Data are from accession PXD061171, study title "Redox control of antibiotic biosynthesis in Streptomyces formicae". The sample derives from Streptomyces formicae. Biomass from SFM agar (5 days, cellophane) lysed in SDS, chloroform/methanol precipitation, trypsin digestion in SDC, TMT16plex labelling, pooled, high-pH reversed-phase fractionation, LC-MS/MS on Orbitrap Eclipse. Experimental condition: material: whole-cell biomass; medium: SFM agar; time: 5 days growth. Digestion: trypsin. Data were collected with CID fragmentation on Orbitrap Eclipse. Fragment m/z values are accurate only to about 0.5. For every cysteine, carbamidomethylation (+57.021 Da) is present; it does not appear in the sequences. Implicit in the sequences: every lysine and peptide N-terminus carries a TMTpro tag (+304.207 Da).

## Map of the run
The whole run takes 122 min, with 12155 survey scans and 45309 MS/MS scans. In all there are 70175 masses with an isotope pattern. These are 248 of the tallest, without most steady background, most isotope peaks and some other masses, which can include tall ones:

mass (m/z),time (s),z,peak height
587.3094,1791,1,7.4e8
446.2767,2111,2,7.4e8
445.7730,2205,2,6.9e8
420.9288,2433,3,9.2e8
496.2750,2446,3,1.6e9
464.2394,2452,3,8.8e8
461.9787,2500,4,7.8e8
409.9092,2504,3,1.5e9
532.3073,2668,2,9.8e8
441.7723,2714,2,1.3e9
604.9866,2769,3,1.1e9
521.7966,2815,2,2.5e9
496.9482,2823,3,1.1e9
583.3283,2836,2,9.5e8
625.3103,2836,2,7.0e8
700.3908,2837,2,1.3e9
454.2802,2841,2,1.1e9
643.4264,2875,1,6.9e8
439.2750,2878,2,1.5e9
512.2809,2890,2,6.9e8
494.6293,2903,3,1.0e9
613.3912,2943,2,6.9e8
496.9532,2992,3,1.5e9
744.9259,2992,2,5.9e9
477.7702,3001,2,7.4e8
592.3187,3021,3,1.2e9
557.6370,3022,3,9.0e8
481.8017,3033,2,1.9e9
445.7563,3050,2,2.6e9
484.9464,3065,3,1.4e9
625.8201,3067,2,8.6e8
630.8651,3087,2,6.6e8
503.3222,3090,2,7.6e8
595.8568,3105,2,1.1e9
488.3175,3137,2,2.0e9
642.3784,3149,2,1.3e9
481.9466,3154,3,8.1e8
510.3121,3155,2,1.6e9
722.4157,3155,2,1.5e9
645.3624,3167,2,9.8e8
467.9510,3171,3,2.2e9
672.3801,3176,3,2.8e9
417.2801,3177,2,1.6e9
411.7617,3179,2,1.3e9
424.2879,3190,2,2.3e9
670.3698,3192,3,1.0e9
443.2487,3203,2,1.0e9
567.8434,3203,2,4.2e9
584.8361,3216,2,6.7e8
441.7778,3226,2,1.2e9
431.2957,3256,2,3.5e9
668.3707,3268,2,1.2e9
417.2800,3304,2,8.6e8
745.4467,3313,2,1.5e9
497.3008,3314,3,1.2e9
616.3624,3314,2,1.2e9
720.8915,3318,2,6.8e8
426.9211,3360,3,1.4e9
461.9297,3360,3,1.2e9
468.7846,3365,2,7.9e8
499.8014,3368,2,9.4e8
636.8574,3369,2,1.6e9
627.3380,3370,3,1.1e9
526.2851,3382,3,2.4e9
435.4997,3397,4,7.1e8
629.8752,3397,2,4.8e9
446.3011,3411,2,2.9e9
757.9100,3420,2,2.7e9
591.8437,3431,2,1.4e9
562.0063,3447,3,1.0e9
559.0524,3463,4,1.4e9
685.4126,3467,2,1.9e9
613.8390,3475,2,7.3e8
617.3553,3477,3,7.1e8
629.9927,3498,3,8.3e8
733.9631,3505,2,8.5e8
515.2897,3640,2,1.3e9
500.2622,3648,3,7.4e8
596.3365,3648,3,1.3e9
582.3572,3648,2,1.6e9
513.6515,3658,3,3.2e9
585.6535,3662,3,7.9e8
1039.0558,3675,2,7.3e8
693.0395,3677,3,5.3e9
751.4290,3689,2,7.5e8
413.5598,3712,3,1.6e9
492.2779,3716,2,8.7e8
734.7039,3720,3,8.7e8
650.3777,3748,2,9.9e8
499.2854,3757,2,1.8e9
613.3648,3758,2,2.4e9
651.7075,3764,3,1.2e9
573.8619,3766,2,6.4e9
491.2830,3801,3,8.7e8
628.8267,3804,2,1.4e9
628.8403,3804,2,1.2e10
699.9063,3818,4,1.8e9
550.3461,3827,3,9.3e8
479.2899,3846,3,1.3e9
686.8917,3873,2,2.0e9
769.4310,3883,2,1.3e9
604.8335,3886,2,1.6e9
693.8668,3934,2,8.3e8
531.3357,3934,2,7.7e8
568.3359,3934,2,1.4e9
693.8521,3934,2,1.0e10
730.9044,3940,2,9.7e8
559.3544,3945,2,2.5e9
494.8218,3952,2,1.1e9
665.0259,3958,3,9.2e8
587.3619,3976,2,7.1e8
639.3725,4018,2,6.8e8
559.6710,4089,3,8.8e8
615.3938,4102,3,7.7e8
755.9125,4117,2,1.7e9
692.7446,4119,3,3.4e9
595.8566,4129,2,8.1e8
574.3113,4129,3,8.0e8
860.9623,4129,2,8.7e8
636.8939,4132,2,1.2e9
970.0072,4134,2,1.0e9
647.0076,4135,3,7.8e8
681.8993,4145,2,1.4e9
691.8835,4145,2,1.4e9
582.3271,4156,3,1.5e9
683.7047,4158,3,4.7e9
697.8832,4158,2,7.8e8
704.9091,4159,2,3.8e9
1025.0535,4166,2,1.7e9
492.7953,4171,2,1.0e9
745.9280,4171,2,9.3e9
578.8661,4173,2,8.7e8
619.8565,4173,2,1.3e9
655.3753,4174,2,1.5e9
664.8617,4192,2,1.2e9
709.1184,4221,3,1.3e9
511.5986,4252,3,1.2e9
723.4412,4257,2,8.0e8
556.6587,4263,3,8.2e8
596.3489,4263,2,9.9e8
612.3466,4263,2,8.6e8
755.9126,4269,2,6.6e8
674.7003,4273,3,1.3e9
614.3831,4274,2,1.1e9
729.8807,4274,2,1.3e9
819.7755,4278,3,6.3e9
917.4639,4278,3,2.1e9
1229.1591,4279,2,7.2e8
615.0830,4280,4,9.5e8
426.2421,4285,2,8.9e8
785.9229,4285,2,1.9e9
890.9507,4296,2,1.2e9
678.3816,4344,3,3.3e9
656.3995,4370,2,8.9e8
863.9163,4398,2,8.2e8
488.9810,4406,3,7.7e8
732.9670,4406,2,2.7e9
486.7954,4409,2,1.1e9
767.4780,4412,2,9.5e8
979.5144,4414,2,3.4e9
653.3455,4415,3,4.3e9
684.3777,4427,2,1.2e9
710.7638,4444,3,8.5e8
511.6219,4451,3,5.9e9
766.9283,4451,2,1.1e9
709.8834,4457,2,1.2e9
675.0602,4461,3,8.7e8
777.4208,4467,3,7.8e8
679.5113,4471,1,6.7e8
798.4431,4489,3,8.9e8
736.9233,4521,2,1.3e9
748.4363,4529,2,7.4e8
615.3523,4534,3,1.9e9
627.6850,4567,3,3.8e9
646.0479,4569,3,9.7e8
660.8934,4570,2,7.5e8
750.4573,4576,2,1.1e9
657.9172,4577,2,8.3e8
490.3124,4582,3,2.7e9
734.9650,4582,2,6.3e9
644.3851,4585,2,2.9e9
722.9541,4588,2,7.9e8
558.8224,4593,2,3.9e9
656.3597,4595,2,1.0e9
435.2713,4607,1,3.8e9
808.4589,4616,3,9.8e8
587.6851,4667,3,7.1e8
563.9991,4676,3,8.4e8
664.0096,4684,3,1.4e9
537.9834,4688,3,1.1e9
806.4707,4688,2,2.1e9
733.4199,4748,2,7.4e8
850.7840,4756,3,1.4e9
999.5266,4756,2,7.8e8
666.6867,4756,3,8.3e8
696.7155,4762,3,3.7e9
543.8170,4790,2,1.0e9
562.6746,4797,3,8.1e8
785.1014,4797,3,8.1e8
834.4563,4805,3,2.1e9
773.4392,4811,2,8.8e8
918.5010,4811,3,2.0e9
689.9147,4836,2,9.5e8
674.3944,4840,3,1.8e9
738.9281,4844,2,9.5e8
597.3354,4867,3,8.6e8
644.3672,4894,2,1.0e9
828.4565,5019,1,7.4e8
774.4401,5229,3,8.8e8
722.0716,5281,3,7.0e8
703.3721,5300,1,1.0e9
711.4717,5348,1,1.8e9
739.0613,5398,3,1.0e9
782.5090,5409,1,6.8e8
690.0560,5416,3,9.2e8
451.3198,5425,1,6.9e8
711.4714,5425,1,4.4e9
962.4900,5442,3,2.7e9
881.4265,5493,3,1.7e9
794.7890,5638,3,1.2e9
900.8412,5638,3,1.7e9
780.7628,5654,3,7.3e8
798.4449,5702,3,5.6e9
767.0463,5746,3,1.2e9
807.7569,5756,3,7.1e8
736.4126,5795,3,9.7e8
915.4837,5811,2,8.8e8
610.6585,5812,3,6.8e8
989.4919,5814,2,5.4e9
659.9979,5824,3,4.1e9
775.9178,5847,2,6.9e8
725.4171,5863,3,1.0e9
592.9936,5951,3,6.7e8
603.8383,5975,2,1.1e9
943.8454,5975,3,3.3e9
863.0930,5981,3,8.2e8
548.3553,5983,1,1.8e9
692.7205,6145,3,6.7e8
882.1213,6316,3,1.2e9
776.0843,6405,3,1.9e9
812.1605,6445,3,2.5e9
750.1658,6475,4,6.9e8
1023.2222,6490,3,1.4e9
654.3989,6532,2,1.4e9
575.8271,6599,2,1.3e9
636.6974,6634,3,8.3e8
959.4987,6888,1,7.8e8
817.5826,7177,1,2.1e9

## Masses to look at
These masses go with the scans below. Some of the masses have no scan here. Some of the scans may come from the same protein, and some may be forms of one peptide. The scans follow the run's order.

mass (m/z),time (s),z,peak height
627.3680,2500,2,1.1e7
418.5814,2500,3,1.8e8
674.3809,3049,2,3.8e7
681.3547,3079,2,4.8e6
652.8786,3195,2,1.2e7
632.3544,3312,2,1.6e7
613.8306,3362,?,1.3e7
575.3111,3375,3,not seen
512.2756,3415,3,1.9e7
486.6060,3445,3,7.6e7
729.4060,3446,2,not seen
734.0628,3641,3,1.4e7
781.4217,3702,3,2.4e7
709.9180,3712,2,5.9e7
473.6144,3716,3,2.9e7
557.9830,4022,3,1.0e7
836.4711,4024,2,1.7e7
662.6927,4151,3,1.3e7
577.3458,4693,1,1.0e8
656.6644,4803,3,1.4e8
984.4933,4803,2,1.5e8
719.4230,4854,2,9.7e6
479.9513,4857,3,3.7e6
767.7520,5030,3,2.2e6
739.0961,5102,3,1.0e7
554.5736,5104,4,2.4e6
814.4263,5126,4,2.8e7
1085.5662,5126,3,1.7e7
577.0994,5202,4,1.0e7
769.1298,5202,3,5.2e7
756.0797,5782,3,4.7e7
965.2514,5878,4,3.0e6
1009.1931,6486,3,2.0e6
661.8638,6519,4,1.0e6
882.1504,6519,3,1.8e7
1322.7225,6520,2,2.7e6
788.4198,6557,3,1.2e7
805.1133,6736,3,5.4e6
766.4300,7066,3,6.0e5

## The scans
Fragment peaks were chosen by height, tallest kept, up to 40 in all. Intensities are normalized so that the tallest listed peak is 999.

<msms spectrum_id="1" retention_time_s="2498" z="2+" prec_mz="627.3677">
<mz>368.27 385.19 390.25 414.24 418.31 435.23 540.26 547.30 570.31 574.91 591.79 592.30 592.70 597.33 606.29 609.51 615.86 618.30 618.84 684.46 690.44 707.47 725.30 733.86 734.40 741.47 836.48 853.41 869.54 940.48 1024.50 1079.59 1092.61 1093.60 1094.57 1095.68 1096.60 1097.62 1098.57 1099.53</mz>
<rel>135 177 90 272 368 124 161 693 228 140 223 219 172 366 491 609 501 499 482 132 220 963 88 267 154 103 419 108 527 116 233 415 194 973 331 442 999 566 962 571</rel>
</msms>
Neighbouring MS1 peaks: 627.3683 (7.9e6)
Possible sequences:
- LEHGQPIR	near certain, 99%
Assignments: 707.47 = y6; 547.30 = b2; 869.54 = b5; 618.30 = precursor-18^2+; 836.48 = y7; 1079.59 = b7; 418.31 = b1; 570.31 = y5; 690.44 = y6-17; 385.19 = y3; 368.27 = y3-17; 684.46 = b3; 435.23 = b5^2+; 741.47 = b4; 390.25 = a1

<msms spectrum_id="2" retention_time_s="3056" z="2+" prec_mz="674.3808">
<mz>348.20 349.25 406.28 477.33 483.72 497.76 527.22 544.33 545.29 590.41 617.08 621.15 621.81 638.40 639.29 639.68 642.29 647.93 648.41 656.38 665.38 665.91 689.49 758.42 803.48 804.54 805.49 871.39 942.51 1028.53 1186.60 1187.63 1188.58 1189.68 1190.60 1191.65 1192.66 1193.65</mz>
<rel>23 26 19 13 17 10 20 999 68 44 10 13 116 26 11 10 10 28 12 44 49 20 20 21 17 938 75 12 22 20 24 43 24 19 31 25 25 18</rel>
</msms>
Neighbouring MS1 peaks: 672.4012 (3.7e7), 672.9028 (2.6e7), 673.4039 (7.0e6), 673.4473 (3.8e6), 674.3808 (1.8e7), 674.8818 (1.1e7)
Possible sequences:
- TAIVDPASNR	near certain, 99%
Assignments: 544.33 = y5; 804.54 = b5; 805.49 = b5 13C; 545.29 = y5 13C; 665.38 = precursor-18^2+; 590.41 = b3; 942.51 = y9; 758.42 = y7; 527.22 = y5-17; 689.49 = b4; 406.28 = b1; 477.33 = b2

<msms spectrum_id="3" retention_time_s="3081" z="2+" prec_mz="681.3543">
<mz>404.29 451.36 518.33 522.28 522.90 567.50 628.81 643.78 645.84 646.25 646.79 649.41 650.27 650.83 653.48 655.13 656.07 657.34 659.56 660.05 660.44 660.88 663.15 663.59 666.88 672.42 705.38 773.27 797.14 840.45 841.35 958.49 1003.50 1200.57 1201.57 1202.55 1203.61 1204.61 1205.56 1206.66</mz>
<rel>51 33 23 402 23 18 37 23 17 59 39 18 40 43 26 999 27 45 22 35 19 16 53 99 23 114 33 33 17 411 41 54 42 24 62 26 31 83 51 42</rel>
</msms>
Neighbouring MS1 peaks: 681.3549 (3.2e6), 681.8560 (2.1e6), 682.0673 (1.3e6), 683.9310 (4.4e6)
Possible sequences:
- VASYDYPSR	very likely, 85%
Assignments: 840.45 = b5; 522.28 = y4; 672.42 = precursor-18^2+; 958.49 = y8; 404.29 = b1; 1003.50 = b6; 841.35 = b5 13C

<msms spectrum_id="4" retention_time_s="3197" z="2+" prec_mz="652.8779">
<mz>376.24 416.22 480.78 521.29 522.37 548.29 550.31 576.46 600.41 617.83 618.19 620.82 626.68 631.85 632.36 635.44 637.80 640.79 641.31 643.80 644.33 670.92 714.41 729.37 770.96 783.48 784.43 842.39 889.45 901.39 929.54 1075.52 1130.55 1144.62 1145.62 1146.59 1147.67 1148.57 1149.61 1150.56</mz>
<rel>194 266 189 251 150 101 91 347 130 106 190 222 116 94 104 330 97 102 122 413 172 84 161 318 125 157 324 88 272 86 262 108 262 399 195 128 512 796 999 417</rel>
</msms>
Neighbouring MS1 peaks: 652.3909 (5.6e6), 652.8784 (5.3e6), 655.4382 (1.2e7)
Possible sequences:
- ASLPSEAVAR	near certain, 99%
Assignments: 643.80 = precursor-18^2+; 576.46 = b3; 729.37 = y7; 889.45 = b6; 416.22 = y4; 929.54 = y9; 1130.55 = b9; 376.24 = b1; 632.36 = y6; 548.29 = a3; 842.39 = y8

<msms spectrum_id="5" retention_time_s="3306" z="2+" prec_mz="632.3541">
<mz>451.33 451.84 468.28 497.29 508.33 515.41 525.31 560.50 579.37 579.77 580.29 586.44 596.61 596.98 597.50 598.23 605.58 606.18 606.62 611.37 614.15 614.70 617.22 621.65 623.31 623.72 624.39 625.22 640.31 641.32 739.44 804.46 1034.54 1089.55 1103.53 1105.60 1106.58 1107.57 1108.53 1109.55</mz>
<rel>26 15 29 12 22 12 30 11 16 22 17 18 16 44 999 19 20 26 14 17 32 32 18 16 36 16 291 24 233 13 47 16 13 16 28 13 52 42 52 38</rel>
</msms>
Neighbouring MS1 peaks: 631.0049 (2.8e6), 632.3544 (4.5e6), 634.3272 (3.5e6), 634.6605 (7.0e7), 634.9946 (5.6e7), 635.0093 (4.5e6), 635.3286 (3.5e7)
Possible sequences:
- YGDVPGPVR	near certain, 99%
Assignments: 624.39 = y6; 640.31 = b3; 468.28 = b1; 625.22 = y6 13C; 508.33 = y5-17; 641.32 = b3 13C

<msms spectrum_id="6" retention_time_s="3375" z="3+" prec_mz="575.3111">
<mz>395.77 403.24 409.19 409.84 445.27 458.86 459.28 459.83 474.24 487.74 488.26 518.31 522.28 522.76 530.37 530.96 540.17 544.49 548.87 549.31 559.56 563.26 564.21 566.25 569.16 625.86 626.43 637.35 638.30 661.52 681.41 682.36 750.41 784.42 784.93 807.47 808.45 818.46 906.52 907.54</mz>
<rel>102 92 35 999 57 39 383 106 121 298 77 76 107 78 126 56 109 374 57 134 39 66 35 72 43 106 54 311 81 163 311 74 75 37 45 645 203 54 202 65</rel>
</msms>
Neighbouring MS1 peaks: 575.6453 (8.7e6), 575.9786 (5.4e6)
Possible sequences:
- NVYHVGIYAGNGR	near certain, 99%
Assignments: 409.84 = b4^2+; 807.47 = y8; 459.28 = b5^2+; 544.49 = b7^2+; 681.41 = b3; 637.35 = y6; 487.74 = b6^2+; 808.45 = y8 13C; 906.52 = y9; 661.52 = b9^2+; 474.24 = y5; 522.28 = y10^2+; 625.86 = b8^2+; 403.24 = y4; 638.30 = y6 13C; 518.31 = b2; 750.41 = y7; 682.36 = b3 13C; 907.54 = y9 13C; 818.46 = b4

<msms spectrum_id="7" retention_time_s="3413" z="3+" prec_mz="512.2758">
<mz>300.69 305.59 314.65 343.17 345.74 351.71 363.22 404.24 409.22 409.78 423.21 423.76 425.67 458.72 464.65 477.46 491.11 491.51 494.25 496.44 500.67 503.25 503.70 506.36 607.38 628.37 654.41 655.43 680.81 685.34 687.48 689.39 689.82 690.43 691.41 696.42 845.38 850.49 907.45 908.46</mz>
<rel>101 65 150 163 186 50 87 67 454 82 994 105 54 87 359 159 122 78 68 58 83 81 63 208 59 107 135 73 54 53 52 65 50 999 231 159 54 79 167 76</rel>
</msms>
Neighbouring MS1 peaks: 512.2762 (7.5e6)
Possible sequences:
- VSHGCPSALFR	near certain, 99%
Assignments: 690.43 = y6; 423.21 = b5^2+; 691.41 = y6 13C; 506.36 = y4; 345.74 = y6^2+; 907.45 = y8; 314.65 = b3^2+; 628.37 = b3; 850.49 = y7; 908.46 = y8 13C; 404.24 = b1; 607.38 = b9^2+; 845.38 = b5; 425.67 = y7^2+; 680.81 = b10^2+; 685.34 = b4

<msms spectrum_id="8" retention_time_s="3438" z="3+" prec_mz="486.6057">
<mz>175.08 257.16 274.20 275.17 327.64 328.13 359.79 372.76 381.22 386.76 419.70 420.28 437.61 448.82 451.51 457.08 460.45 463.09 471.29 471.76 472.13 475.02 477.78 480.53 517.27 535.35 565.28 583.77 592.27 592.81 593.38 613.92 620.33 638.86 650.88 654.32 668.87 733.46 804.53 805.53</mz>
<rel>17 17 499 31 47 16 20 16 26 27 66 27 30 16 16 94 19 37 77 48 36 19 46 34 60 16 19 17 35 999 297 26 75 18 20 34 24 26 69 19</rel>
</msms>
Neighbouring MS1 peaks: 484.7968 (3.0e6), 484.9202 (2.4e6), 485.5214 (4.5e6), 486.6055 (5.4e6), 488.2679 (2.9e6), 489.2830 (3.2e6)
Possible sequences:
- ISDLAHGADVR	near certain, 99%
Assignments: 592.81 = b9^2+; 274.20 = y2; 471.29 = b6^2+; 620.33 = b3; 804.53 = b5; 419.70 = y8^2+; 517.27 = y5; 327.64 = y6^2+; 654.32 = y6; 733.46 = b4; 805.53 = b5 13C

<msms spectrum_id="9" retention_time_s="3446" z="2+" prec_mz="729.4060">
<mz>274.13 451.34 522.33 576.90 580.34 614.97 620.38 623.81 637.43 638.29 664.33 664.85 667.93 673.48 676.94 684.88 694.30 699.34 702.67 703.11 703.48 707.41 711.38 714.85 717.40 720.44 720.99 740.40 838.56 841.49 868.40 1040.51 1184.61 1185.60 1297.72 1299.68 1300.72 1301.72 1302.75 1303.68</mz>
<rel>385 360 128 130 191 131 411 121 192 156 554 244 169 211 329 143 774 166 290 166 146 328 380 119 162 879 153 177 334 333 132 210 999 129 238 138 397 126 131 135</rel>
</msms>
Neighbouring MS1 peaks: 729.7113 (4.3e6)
Possible sequences:
- ISDLAHGADVR	likely, 80%
Assignments: 1184.61 = b9; 720.44 = precursor-18^2+; 620.38 = b3; 274.13 = y2; 838.56 = y8; 1040.51 = y10; 1185.60 = b9 13C

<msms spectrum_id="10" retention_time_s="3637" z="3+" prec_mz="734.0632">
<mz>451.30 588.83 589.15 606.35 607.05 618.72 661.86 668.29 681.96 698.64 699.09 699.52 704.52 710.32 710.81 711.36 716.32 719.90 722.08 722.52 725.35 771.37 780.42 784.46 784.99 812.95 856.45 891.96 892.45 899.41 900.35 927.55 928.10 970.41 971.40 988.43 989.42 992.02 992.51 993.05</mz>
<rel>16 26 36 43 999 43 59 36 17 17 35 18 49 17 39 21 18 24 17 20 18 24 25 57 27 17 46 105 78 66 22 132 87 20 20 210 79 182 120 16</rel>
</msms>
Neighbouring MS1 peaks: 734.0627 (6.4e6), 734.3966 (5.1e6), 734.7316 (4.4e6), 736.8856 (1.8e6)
Possible sequences:
- GAYALKPEEGSAAEQA	near certain, 99%
Assignments: 607.05 = b6^2+; 988.43 = y10; 992.02 = b14^2+; 927.55 = b13^2+; 891.96 = b12^2+; 989.42 = y10 13C; 784.46 = b9^2+; 856.45 = b11^2+; 780.42 = b5; 719.90 = b8^2+

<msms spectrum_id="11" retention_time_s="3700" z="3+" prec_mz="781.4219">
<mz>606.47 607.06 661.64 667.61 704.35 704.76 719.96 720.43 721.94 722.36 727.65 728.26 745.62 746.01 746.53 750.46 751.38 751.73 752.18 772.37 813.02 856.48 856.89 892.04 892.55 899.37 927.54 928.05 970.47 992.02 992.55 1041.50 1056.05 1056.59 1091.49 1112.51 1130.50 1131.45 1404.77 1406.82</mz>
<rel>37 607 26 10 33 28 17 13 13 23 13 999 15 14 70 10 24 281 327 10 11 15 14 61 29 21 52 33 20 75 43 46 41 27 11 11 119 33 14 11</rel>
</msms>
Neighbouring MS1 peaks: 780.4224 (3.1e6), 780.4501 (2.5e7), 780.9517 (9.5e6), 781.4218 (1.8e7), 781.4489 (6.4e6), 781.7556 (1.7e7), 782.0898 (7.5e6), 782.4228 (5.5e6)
Relative to scan 10, the neutral mass is about 142.08 Da heavier. The peaks in common include scan 10's b6^2+, b12^2+, b13^2+ and b14^2+. Moved by the same mass: scan 10's y10 to 1130.50 (y12 here).
Possible sequences:
- GAYALKPEEGSAAEQAAA	near certain, 99%
Assignments: 607.06 = b6^2+; 1130.50 = y12; 992.02 = b14^2+; 892.04 = b12^2+; 927.54 = b13^2+; 1056.05 = b15^2+; 1131.45 = y12 13C

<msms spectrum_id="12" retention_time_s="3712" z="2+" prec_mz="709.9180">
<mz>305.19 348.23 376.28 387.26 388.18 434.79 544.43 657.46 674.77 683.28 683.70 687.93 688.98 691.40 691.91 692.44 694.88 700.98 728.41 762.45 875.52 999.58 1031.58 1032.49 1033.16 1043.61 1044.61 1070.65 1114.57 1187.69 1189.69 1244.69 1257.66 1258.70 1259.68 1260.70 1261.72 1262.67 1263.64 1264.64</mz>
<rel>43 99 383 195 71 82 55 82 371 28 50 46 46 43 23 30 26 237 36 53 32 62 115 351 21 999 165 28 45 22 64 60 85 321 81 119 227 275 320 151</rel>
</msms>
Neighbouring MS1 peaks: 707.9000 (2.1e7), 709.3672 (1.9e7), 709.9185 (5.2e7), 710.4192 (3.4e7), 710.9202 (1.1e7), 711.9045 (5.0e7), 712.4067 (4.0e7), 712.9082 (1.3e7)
Possible sequences:
- APAIATGLASSR	near certain, 99%
Assignments: 1043.61 = y11; 376.28 = b1; 700.98 = precursor-18^2+; 1044.61 = y11 13C; 348.23 = a1; 657.46 = b4; 999.58 = b8; 1244.69 = b11; 544.43 = b3; 762.45 = y8; 691.40 = y7; 728.41 = b5; 875.52 = y9; 1070.65 = b9

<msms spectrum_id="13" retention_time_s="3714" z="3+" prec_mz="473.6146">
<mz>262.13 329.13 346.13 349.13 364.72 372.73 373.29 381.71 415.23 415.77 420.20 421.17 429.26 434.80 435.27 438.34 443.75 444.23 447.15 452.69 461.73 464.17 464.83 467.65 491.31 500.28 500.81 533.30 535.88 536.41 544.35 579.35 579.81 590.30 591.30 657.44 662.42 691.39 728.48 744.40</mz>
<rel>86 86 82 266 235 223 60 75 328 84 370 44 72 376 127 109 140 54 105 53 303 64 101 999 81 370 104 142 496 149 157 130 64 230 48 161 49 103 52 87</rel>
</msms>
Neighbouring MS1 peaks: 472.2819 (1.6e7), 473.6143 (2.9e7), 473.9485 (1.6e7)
The same neutral mass as scan 12, in a different charge state and at about the same time. Shared peaks include scan 12's b3, b4, b5 and y7.
Possible sequences:
- APAIATGLASSR	near certain, 99%
Assignments: 467.65 = precursor-18^3+; 535.88 = b9^2+; 434.80 = b7-18^2+; 420.20 = y4; 500.28 = b8^2+; 415.23 = b6^2+; 349.13 = y3; 590.30 = y6; 372.73 = y8-18^2+; 657.44 = b4; 544.35 = b3; 533.30 = y5; 443.75 = b7^2+; 579.35 = b10^2+; 438.34 = y9^2+; 691.39 = y7; 744.40 = y8-18; 262.13 = y2; 346.13 = y7^2+; 491.31 = b8-18^2+; 381.71 = y8^2+; 429.26 = y9-18^2+; 728.48 = b5; 591.30 = y6 13C; 421.17 = y4 13C

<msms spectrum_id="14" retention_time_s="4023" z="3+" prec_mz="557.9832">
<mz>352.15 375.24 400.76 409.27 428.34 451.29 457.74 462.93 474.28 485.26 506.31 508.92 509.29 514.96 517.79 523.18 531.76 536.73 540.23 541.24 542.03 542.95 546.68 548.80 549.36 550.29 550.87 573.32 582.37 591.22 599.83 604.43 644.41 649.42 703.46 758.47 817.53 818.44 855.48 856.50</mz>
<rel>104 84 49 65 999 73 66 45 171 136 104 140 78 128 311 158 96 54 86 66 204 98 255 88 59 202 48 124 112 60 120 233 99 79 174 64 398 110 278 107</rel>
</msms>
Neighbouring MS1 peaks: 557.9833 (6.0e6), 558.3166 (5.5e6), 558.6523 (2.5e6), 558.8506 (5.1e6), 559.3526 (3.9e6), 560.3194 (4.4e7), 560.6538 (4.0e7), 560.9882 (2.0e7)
Possible sequences:
- ALDVNPNAVVAER	near certain, 99%
Assignments: 428.34 = y8^2+; 817.53 = b5; 855.48 = y8; 604.43 = b3; 550.29 = b8^2+; 703.46 = b4; 474.28 = y4; 485.26 = y9^2+; 514.96 = b7^2+; 573.32 = y5; 599.83 = b9^2+; 818.44 = b5 13C; 856.50 = y8 13C; 644.41 = y6; 375.24 = y3; 457.74 = b6^2+; 758.47 = y7

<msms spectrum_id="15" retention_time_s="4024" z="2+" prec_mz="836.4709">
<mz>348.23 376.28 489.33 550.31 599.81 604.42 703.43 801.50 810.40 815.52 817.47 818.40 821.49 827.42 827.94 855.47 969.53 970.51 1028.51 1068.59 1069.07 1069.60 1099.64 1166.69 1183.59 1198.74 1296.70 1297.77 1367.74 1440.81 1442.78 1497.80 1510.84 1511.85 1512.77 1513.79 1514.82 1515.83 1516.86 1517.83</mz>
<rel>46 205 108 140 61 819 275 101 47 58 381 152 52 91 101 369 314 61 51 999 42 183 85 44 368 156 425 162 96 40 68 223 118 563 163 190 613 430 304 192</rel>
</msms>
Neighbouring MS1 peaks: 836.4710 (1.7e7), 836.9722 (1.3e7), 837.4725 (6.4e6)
Same neutral mass as scan 14, at another charge and at about the same time. Recurring here: that scan's b3, b4, b5 and y8.
Possible sequences:
- ALDVNPNAVVAER	near certain, 99%
Assignments: 1068.59 = y10; 604.42 = b3; 1296.70 = y12; 817.47 = b5; 855.47 = y8; 1183.59 = y11; 969.53 = y9; 703.43 = b4; 1497.80 = b12; 376.28 = b1; 1297.77 = b10; 1198.74 = b9; 818.40 = b5 13C; 489.33 = b2; 827.42 = precursor-18^2+; 1099.64 = b8; 970.51 = y9 13C; 1028.51 = b7; 348.23 = a1; 1166.69 = y11-17

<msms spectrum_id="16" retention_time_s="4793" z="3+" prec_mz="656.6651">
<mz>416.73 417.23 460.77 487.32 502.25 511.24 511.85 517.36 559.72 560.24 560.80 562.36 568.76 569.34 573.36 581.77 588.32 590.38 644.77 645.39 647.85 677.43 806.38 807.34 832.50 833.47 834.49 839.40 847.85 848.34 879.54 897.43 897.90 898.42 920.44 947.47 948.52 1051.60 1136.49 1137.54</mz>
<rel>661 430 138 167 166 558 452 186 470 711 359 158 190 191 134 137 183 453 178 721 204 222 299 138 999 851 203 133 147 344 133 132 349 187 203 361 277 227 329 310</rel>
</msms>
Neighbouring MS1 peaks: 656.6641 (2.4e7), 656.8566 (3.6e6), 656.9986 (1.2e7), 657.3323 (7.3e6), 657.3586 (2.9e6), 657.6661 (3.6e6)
Possible sequences:
- AWDENTDPFTNVVR	near certain, 99%
Assignments: 832.50 = y7; 416.73 = y7^2+; 559.72 = b7-18^2+; 947.47 = y8; 897.90 = b13^2+; 848.34 = b12^2+; 1136.49 = b7; 806.38 = b4; 948.52 = y8 13C; 677.43 = b3; 920.44 = b5; 568.76 = b7^2+; 588.32 = y5; 487.32 = y4; 562.36 = b2; 807.34 = b4 13C; 460.77 = b5^2+; 581.77 = y10^2+

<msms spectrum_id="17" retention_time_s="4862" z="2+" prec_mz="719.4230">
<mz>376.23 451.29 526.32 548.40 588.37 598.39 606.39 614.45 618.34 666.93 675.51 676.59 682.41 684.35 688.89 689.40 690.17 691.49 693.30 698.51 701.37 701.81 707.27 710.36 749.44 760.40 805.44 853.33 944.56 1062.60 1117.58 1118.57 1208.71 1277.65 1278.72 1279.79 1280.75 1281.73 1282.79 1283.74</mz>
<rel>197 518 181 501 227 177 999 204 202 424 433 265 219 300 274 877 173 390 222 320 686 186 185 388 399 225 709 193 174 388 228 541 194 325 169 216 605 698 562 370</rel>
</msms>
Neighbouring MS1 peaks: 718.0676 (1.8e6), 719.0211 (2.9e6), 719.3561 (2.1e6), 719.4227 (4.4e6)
Possible sequences:
- AALEAIAYGVR	very likely, 90%
Assignments: 689.40 = b4; 749.44 = y7; 1062.60 = y10; 710.36 = precursor-18^2+; 760.40 = b5; 376.23 = b1; 944.56 = b7

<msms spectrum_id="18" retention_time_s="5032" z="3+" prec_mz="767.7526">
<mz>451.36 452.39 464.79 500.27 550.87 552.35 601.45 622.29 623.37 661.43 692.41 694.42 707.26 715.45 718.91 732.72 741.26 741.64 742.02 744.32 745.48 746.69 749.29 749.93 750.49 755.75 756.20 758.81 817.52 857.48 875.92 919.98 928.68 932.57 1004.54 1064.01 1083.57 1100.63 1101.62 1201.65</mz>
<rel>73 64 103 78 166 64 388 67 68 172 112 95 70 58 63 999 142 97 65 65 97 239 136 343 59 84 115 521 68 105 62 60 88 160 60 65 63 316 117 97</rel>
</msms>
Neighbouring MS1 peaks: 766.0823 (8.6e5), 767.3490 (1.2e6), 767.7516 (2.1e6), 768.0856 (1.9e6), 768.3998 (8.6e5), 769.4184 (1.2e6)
Possible sequences:
- AVGEPVAADSPAPTAFLEVR	very likely, 90%
Assignments: 601.45 = b10^2+; 1100.63 = y10; 661.43 = b4; 550.87 = y10^2+; 932.57 = y8; 1101.62 = y10 13C; 857.48 = b6; 464.79 = b7^2+; 1201.65 = b10; 928.68 = b7; 817.52 = y7-18; 1064.01 = b19^2+; 1083.57 = y10-17

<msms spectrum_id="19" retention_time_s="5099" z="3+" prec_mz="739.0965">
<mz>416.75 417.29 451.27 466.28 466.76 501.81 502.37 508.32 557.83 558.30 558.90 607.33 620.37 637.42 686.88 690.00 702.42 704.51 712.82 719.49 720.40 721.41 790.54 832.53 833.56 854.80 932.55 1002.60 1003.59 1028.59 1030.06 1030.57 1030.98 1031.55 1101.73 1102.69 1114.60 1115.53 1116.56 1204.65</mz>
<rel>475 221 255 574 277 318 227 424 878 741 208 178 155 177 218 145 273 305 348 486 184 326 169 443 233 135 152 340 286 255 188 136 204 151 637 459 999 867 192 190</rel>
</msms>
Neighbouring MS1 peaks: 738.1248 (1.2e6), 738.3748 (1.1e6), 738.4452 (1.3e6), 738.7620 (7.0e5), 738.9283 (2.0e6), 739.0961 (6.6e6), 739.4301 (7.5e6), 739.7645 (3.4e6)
Possible sequences:
- SDIVIVAVPWEGHGK	near certain, 99%
Assignments: 1114.60 = y7; 557.83 = y7^2+; 1115.53 = y7 13C; 1101.73 = b8; 719.49 = b4; 1102.69 = b8 13C; 832.53 = b5; 508.32 = y2; 1002.60 = b7; 501.81 = b7^2+; 702.42 = y4; 451.27 = y1; 833.56 = b5 13C; 720.40 = b4 13C; 607.33 = y8^2+; 620.37 = b3; 854.80 = b13^2+ or y13^2+

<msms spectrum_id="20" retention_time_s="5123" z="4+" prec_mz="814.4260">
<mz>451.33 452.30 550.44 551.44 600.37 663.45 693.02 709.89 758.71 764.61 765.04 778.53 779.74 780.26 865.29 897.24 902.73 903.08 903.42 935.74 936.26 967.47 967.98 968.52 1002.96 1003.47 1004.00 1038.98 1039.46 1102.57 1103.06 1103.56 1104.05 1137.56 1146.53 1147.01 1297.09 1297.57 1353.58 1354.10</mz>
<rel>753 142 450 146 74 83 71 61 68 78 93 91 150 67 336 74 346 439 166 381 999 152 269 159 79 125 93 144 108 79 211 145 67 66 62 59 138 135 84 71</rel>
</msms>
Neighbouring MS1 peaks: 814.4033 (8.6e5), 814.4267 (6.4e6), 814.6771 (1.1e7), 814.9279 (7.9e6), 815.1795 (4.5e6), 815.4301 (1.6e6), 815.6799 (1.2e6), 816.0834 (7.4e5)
Possible sequences:
- TAEHGLATIGYDDEGVAAQSWDLVK	very likely, 90%
Assignments: 451.33 = y1; 550.44 = y2; 967.47 = b16^2+; 551.44 = y2 13C; 1038.98 = b18^2+; 452.30 = y1 13C; 1297.09 = b22^2+; 1003.47 = b17^2+; 778.53 = y4; 1353.58 = b23^2+; 663.45 = y3; 1102.57 = b19^2+; 1146.53 = b20^2+; 709.89 = b11^2+

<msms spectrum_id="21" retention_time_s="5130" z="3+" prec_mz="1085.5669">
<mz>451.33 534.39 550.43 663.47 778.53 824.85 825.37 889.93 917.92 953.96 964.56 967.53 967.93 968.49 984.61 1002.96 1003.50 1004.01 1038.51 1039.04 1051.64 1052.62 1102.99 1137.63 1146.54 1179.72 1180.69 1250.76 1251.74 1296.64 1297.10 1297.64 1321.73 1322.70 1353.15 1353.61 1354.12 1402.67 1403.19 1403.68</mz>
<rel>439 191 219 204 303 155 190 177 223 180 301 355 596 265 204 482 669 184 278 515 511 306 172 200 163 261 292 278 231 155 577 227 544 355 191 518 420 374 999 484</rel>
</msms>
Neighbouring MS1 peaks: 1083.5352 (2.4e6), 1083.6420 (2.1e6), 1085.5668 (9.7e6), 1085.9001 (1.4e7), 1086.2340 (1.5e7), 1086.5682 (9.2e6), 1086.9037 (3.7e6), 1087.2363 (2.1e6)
The same neutral mass as scan 20, in a different charge state and at about the same time. Shared peaks include scan 20's b19^2+, b20^2+, b22^2+, b23^2+, y1, y2, y3 and y4.
Possible sequences:
- TAEHGLATIGYDDEGVAAQSWDLVK	near certain, 99%
Assignments: 967.93 = b16^2+; 1297.10 = b22^2+; 1321.73 = y9; 1353.61 = b23^2+; 1051.64 = y6; 1002.96 = b17^2+; 451.33 = y1; 1402.67 = b24^2+; 1322.70 = y9 13C; 1052.62 = y6 13C; 778.53 = y4; 964.56 = y5; 1180.69 = b9-18; 1250.76 = y8; 1038.51 = b18^2+; 1179.72 = y7; 1251.74 = y8 13C; 917.92 = b15^2+; 550.43 = y2; 663.47 = y3; 984.61 = b7; 825.37 = b13^2+; 889.93 = b14^2+; 1102.99 = b19^2+; 1146.54 = b20^2+

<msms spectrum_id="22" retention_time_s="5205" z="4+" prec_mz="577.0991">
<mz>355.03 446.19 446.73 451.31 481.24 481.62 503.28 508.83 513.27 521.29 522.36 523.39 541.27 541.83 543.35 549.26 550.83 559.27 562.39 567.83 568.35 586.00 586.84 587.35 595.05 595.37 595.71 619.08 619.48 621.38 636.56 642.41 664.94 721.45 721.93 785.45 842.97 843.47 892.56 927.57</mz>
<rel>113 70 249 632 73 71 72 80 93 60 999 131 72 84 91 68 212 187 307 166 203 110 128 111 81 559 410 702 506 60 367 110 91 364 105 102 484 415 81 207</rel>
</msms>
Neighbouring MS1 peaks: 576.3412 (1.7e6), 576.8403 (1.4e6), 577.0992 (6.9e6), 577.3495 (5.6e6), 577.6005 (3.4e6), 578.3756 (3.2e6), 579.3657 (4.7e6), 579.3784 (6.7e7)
Possible sequences:
- RVDEVLGVVGLQDVAK	near certain, 99%
Assignments: 522.36 = y2; 451.31 = y1; 842.97 = b13^2+; 636.56 = b9^2+; 721.45 = b11^2+; 567.83 = y8^2+; 523.39 = y2 13C; 586.84 = b8^2+; 785.45 = b12^2+; 543.35 = b2-17; 664.94 = b10^2+; 892.56 = b14^2+; 621.38 = y3

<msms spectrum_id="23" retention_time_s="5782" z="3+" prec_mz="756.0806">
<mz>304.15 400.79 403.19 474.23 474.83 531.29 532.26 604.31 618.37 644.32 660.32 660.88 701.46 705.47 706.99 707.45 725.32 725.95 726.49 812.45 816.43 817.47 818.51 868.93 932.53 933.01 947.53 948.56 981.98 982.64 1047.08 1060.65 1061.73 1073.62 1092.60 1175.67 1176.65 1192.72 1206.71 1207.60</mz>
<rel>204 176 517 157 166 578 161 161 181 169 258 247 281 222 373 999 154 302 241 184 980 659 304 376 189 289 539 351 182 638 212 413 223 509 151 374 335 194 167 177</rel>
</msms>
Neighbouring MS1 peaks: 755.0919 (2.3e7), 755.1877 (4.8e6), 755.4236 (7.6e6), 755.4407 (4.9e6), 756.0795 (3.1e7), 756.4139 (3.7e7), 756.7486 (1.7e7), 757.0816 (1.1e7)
Possible sequences: no confident match

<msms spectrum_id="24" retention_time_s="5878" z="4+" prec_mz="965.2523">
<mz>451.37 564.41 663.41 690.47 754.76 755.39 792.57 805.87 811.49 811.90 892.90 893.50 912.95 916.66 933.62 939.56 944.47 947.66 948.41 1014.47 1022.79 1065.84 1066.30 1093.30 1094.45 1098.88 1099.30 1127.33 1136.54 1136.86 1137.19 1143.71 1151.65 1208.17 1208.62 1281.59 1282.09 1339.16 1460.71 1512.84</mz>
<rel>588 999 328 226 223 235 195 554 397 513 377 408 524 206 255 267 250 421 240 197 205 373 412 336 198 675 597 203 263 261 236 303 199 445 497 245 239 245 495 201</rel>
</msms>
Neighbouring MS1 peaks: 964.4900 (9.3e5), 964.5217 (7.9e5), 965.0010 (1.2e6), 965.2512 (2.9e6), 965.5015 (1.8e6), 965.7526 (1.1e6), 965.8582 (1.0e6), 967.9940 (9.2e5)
Possible sequences:
- QAAEHPGTALVEIYQN(+0.98)CNIFNDGAFEVLK	toss-up, 40%
- QAAEHPGTALVEIYQNCNIFNDGAFEVLK picked at isotope +1	long shot, 25%
- QAAEHPGTALVEIYQ(+0.98)NCNIFNDGAFEVLK	long shot, 10%
- QAAEHPGTALVEIYQNCN(+0.98)IFNDGAFEVLK	long shot, 10%
Assignments under the best match: 564.41 = y2; 451.37 = y1; 811.90 = b13^2+; 1208.17 = b19^2+; 892.90 = b14^2+; 663.41 = y3; 939.56 = y5; 1281.59 = b20^2+; 755.39 = b12^2+; 690.47 = b11^2+; 1151.65 = b18^2+; 1014.47 = b16^2+; 792.57 = y4

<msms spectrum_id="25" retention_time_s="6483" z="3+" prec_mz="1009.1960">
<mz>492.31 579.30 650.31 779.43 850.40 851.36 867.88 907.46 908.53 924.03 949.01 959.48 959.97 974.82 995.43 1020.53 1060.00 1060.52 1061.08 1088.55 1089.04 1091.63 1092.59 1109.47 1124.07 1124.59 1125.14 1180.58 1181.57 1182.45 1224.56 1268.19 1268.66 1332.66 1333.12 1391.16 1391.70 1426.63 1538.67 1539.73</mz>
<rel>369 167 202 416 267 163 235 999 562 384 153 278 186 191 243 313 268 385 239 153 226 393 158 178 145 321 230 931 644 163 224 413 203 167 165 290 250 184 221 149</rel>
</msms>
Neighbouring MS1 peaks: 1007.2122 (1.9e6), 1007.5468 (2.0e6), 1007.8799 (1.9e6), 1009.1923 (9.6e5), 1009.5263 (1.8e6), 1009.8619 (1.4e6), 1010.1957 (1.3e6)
Possible sequences:
- STPM(+15.99)GSLDAPFNPVSLAIGAEASFVAR	very likely, 90%
Assignments: 907.46 = y9; 1180.58 = b9; 1181.57 = b9 13C; 908.53 = y9 13C; 779.43 = y7; 1091.63 = y11; 1060.52 = b18^2+; 492.31 = y4; 1020.53 = y10; 1391.16 = b25^2+; 850.40 = y8; 867.88 = b14^2+; 1089.04 = b19^2+; 1224.56 = b22^2+; 1538.67 = b12; 650.31 = y6; 1426.63 = b26^2+; 1109.47 = b8; 1332.66 = b24-18^2+ or b24-17^2+; 579.30 = y5; 851.36 = y8 13C; 1092.59 = y11 13C; 1539.73 = b12 13C; 1124.07 = b20^2+

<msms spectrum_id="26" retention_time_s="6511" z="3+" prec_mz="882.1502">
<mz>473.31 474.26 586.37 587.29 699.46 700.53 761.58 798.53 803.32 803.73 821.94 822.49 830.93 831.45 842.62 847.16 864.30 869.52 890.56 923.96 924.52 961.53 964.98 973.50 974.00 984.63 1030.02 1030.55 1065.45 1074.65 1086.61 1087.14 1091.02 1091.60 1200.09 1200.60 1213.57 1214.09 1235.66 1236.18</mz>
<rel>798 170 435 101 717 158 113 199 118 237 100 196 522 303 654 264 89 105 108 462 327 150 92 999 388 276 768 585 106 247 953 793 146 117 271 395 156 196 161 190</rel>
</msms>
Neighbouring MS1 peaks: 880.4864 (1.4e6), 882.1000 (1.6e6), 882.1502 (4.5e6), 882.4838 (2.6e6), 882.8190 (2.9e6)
Possible sequences:
- ITELEALDDENLDAVLINIAR	near certain, 99%
Assignments: 973.50 = b15^2+; 1086.61 = b17^2+; 473.31 = y4; 1030.02 = b16^2+; 699.46 = y6; 842.62 = y15^2+; 830.93 = b12^2+; 923.96 = b14^2+; 586.37 = y5; 1200.60 = b19^2+; 984.63 = y9; 1074.65 = b7; 798.53 = y7; 474.26 = y4 13C; 1235.66 = b20^2+; 700.53 = y6 13C; 961.53 = b6; 761.58 = b4; 890.56 = b5; 869.52 = y8; 587.29 = y5 13C; 821.94 = b12-18^2+

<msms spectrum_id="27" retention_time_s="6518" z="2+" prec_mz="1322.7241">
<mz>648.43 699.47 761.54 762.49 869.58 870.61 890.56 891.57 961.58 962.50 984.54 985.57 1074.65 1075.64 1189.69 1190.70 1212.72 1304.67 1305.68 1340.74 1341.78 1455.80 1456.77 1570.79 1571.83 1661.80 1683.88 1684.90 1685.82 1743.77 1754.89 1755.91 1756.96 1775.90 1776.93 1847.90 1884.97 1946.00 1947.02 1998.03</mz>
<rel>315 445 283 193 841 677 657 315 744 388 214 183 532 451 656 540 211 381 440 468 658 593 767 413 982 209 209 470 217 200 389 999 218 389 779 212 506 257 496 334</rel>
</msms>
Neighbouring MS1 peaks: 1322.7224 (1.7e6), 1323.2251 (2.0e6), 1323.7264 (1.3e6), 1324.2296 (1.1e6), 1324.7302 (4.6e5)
Same neutral mass as scan 26, in a different charge state and at about the same time. Shared peaks include that scan's b4, b5, b6, b7, y6, y8 and y9.
Possible sequences:
- ITELEALDDENLDAVLINIAR	near certain, 99%
Assignments: 869.58 = y8; 961.58 = b6; 890.56 = b5; 1189.69 = b8; 1455.80 = y13; 1190.70 = b8 13C; 1074.65 = b7; 1340.74 = y12; 1075.64 = b7 13C; 699.47 = y6; 1570.79 = y14; 1754.89 = y16; 1775.90 = b13; 962.50 = b6 13C; 1304.67 = b9; 648.43 = b3; 891.57 = b5 13C; 761.54 = b4; 1946.00 = b15; 984.54 = y9; 1683.88 = y15

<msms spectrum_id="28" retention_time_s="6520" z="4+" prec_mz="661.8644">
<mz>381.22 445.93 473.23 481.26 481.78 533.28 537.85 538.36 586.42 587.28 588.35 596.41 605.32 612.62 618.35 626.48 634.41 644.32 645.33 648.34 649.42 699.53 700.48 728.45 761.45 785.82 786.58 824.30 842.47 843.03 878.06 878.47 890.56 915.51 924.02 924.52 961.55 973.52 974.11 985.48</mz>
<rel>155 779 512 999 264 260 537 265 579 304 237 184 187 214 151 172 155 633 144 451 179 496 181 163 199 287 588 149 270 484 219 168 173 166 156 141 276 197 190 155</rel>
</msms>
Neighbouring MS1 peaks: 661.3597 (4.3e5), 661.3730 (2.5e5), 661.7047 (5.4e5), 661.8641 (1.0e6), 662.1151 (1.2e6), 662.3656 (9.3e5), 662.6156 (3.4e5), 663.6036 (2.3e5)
The same neutral mass as scan 26, in a different charge state and at about the same time. Shared peaks include scan 26's b5, b6, b14^2+, b15^2+, y4, y5, y6 and y15^2+.
Possible sequences:
- ITELEALDDENLDAVLINIAR	very likely, 90%
Assignments: 445.93 = b5^2+; 586.42 = y5; 473.23 = y4; 699.53 = y6; 648.34 = b3; 785.82 = y14^2+; 961.55 = b6; 842.47 = y15^2+; 878.06 = y16^2+; 761.45 = b4; 973.52 = b15^2+; 700.48 = y6 13C; 649.42 = b3 13C; 890.56 = b5; 728.45 = y13^2+; 924.02 = b14^2+

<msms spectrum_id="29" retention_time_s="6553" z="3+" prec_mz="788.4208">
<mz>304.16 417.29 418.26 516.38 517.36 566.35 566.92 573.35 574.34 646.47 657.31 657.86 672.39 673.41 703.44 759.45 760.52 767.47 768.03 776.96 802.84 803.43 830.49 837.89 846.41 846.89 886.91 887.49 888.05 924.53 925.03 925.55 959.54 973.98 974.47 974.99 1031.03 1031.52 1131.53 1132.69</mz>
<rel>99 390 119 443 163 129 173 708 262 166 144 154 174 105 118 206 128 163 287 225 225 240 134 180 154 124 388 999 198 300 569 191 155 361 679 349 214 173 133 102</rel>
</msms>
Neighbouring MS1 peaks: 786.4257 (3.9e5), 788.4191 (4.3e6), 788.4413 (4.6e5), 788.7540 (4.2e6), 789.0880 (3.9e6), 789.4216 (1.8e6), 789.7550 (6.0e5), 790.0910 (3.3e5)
Possible sequences:
- EELAAELACLEASVGVLER	near certain, 99%
Assignments: 573.35 = y5; 974.47 = b16^2+; 516.38 = y4; 417.29 = y3; 886.91 = b14-18^2+; 924.53 = b15^2+; 574.34 = y5 13C; 802.84 = b12^2+; 1031.03 = b17^2+; 759.45 = y7; 672.39 = y6; 646.47 = b9^2+; 517.36 = y4 13C; 767.47 = b11^2+; 959.54 = y9; 846.41 = b13^2+; 830.49 = y8; 1131.53 = b8; 566.35 = b8^2+; 760.52 = y7 13C; 418.26 = y3 13C; 1132.69 = b8 13C; 304.16 = y2

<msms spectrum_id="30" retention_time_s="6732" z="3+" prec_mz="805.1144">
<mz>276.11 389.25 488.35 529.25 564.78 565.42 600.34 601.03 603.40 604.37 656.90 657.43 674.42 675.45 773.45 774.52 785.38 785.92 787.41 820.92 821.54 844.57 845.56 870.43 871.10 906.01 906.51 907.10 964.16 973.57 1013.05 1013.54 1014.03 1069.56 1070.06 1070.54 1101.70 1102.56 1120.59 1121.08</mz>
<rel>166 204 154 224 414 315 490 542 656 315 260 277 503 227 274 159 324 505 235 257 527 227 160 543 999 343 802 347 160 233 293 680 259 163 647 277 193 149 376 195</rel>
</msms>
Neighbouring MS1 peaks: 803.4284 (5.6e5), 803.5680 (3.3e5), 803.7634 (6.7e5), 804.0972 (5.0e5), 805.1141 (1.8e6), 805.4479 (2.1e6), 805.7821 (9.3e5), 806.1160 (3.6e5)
Possible sequences:
- ELPVADGAAALQEAVADVLTR	very likely, 90%
Assignments: 1013.54 = b18^2+; 603.40 = y5; 1070.06 = b19^2+; 870.43 = b15^2+; 785.92 = b13^2+; 674.42 = y6; 600.34 = b10^2+; 1120.59 = b20^2+; 906.01 = b16^2+; 604.37 = y5 13C; 773.45 = y7; 656.90 = b11^2+; 820.92 = b14^2+; 973.57 = y9; 675.45 = y6 13C; 844.57 = y8; 529.25 = b2-18 or b8^2+; 389.25 = y3; 1101.70 = y10; 276.11 = y2; 774.52 = y7 13C; 488.35 = y4; 1102.56 = y10 13C

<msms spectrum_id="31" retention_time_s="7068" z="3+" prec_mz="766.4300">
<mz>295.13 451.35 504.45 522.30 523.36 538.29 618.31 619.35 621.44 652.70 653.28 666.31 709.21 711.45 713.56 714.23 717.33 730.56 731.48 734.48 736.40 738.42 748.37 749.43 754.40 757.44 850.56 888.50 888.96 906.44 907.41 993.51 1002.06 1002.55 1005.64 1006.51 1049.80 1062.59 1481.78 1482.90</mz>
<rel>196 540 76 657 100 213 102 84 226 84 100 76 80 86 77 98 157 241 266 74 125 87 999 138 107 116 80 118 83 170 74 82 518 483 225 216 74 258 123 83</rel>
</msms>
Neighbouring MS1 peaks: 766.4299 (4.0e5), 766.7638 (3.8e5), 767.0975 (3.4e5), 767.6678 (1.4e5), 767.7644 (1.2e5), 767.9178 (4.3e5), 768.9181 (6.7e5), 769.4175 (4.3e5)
Possible sequences: no peptide assigned

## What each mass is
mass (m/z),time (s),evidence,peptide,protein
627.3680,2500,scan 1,LEHGQPIR,"2-oxoglutarate oxidoreductase, beta subunit (A0A291QDI2)"
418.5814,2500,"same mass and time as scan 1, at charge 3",LEHGQPIR,"2-oxoglutarate oxidoreductase, beta subunit (A0A291QDI2)"
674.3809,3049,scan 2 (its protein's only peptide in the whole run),TAIVDPASNR,"2,3-dihydroxybenzoate-AMP ligase (A0A291QA61) (rests on one peptide)"
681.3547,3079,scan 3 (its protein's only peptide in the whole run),VASYDYPSR,Putative integral membrane protein (A0A291QAS5) (rests on one peptide)
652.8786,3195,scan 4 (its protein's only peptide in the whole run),ASLPSEAVAR,Uncharacterized protein (A0A291QNK3) (rests on one peptide)
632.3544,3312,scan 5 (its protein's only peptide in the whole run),YGDVPGPVR,Ync (A0A291QHM9) (rests on one peptide)
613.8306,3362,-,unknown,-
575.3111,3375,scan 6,NVYHVGIYAGNGR,Putative NLP/P60 family protein (Putative secreted protein) (A0A291Q1J0)
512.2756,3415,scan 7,VSHGCPSALFR,"TldD family protein, Actinobacterial subgroup (A0A291Q4W2)"
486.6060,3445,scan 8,ISDLAHGADVR,ABC transporter ATP-binding protein (A0ABY3WNG8)
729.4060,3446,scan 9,ISDLAHGADVR (uncertain),"ABC transporter ATP-binding protein (A0ABY3WNG8), if the peptide is right"
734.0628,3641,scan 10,GAYALKPEEGSAAEQA,NADPH-dependent F420 reductase (A0A291Q6D1)
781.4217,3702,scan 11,GAYALKPEEGSAAEQAAA,NADPH-dependent F420 reductase (A0A291Q6D1)
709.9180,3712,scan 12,APAIATGLASSR,"2-oxoglutarate oxidoreductase, beta subunit (A0A291QDI2)"
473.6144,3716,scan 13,APAIATGLASSR,"2-oxoglutarate oxidoreductase, beta subunit (A0A291QDI2)"
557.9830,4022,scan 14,ALDVNPNAVVAER,RelA/SpoT domain protein (A0A291QI73)
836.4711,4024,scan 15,ALDVNPNAVVAER,RelA/SpoT domain protein (A0A291QI73)
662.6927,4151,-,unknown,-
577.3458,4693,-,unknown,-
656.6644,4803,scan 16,AWDENTDPFTNVVR,Transcriptional regulatory protein CutR (A0A291QH18)
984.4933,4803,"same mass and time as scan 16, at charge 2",AWDENTDPFTNVVR,Transcriptional regulatory protein CutR (A0A291QH18)
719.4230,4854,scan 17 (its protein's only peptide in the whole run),AALEAIAYGVR,"Carbohydrate kinase, FGGY (A0A291QMN3) (rests on one peptide)"
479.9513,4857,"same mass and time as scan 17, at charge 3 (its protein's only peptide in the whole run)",AALEAIAYGVR,"Carbohydrate kinase, FGGY (A0A291QMN3) (rests on one peptide)"
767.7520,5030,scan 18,AVGEPVAADSPAPTAFLEVR,Methionine ABC transporter ATP-binding protein (A0A291QFT4)
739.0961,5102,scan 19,SDIVIVAVPWEGHGK,NADPH-dependent F420 reductase (A0A291Q6D1)
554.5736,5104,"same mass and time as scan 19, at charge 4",SDIVIVAVPWEGHGK,NADPH-dependent F420 reductase (A0A291Q6D1)
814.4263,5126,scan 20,TAEHGLATIGYDDEGVAAQSWDLVK,"TldD family protein, Actinobacterial subgroup (A0A291Q4W2)"
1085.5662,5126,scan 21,TAEHGLATIGYDDEGVAAQSWDLVK,"TldD family protein, Actinobacterial subgroup (A0A291Q4W2)"
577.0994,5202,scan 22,RVDEVLGVVGLQDVAK,ABC transporter ATP-binding protein (A0ABY3WNG8)
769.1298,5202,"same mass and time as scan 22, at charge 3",RVDEVLGVVGLQDVAK,ABC transporter ATP-binding protein (A0ABY3WNG8)
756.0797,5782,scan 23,unknown,-
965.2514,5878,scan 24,QAAEHPGTALVEIYQN(+0.98)CNIFNDGAFEVLK (uncertain),"2-oxoglutarate oxidoreductase, beta subunit (A0A291QDI2)"
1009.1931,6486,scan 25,STPM(+15.99)GSLDAPFNPVSLAIGAEASFVAR,"2-oxoglutarate oxidoreductase, beta subunit (A0A291QDI2)"
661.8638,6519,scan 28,ITELEALDDENLDAVLINIAR,RelA/SpoT domain protein (A0A291QI73)
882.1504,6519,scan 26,ITELEALDDENLDAVLINIAR,RelA/SpoT domain protein (A0A291QI73)
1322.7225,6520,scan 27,ITELEALDDENLDAVLINIAR,RelA/SpoT domain protein (A0A291QI73)
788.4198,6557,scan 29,EELAAELACLEASVGVLER,RelA/SpoT domain protein (A0A291QI73)
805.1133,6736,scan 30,ELPVADGAAALQEAVADVLTR,tsaD
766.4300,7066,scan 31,unknown,-

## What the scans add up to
- Scans 1, 12, 13, 24 and 25: 4 peptides of 2-oxoglutarate oxidoreductase, beta subunit (KY5_4743c, A0A291QDI2). These scans cover residues 97-108, 169-195, 210-238 and 250-257 of its 363 residues.
- Scans 7, 20 and 21: 2 peptides of TldD family protein, Actinobacterial subgroup (KY5_1721, A0A291Q4W2). These scans cover residues 316-340 and 484-494 of its 507 residues.
- Scans 8 and 22: 2 peptides of ABC transporter ATP-binding protein (J4032_07320, A0ABY3WNG8). These scans cover residues 107-122 and 267-277 of its 402 residues. Scan 9 may belong here too.
- Scans 10, 11 and 19: 3 peptides of NADPH-dependent F420 reductase (KY5_2261c, A0A291Q6D1). These scans cover residues 91-105 and 132-149 of its 242 residues.
- Scans 14, 15, 26, 27, 28 and 29: 3 peptides of RelA/SpoT domain protein (KY5_6240, A0A291QI73). These scans cover residues 60-72, 230-248 and 294-314 of its 340 residues.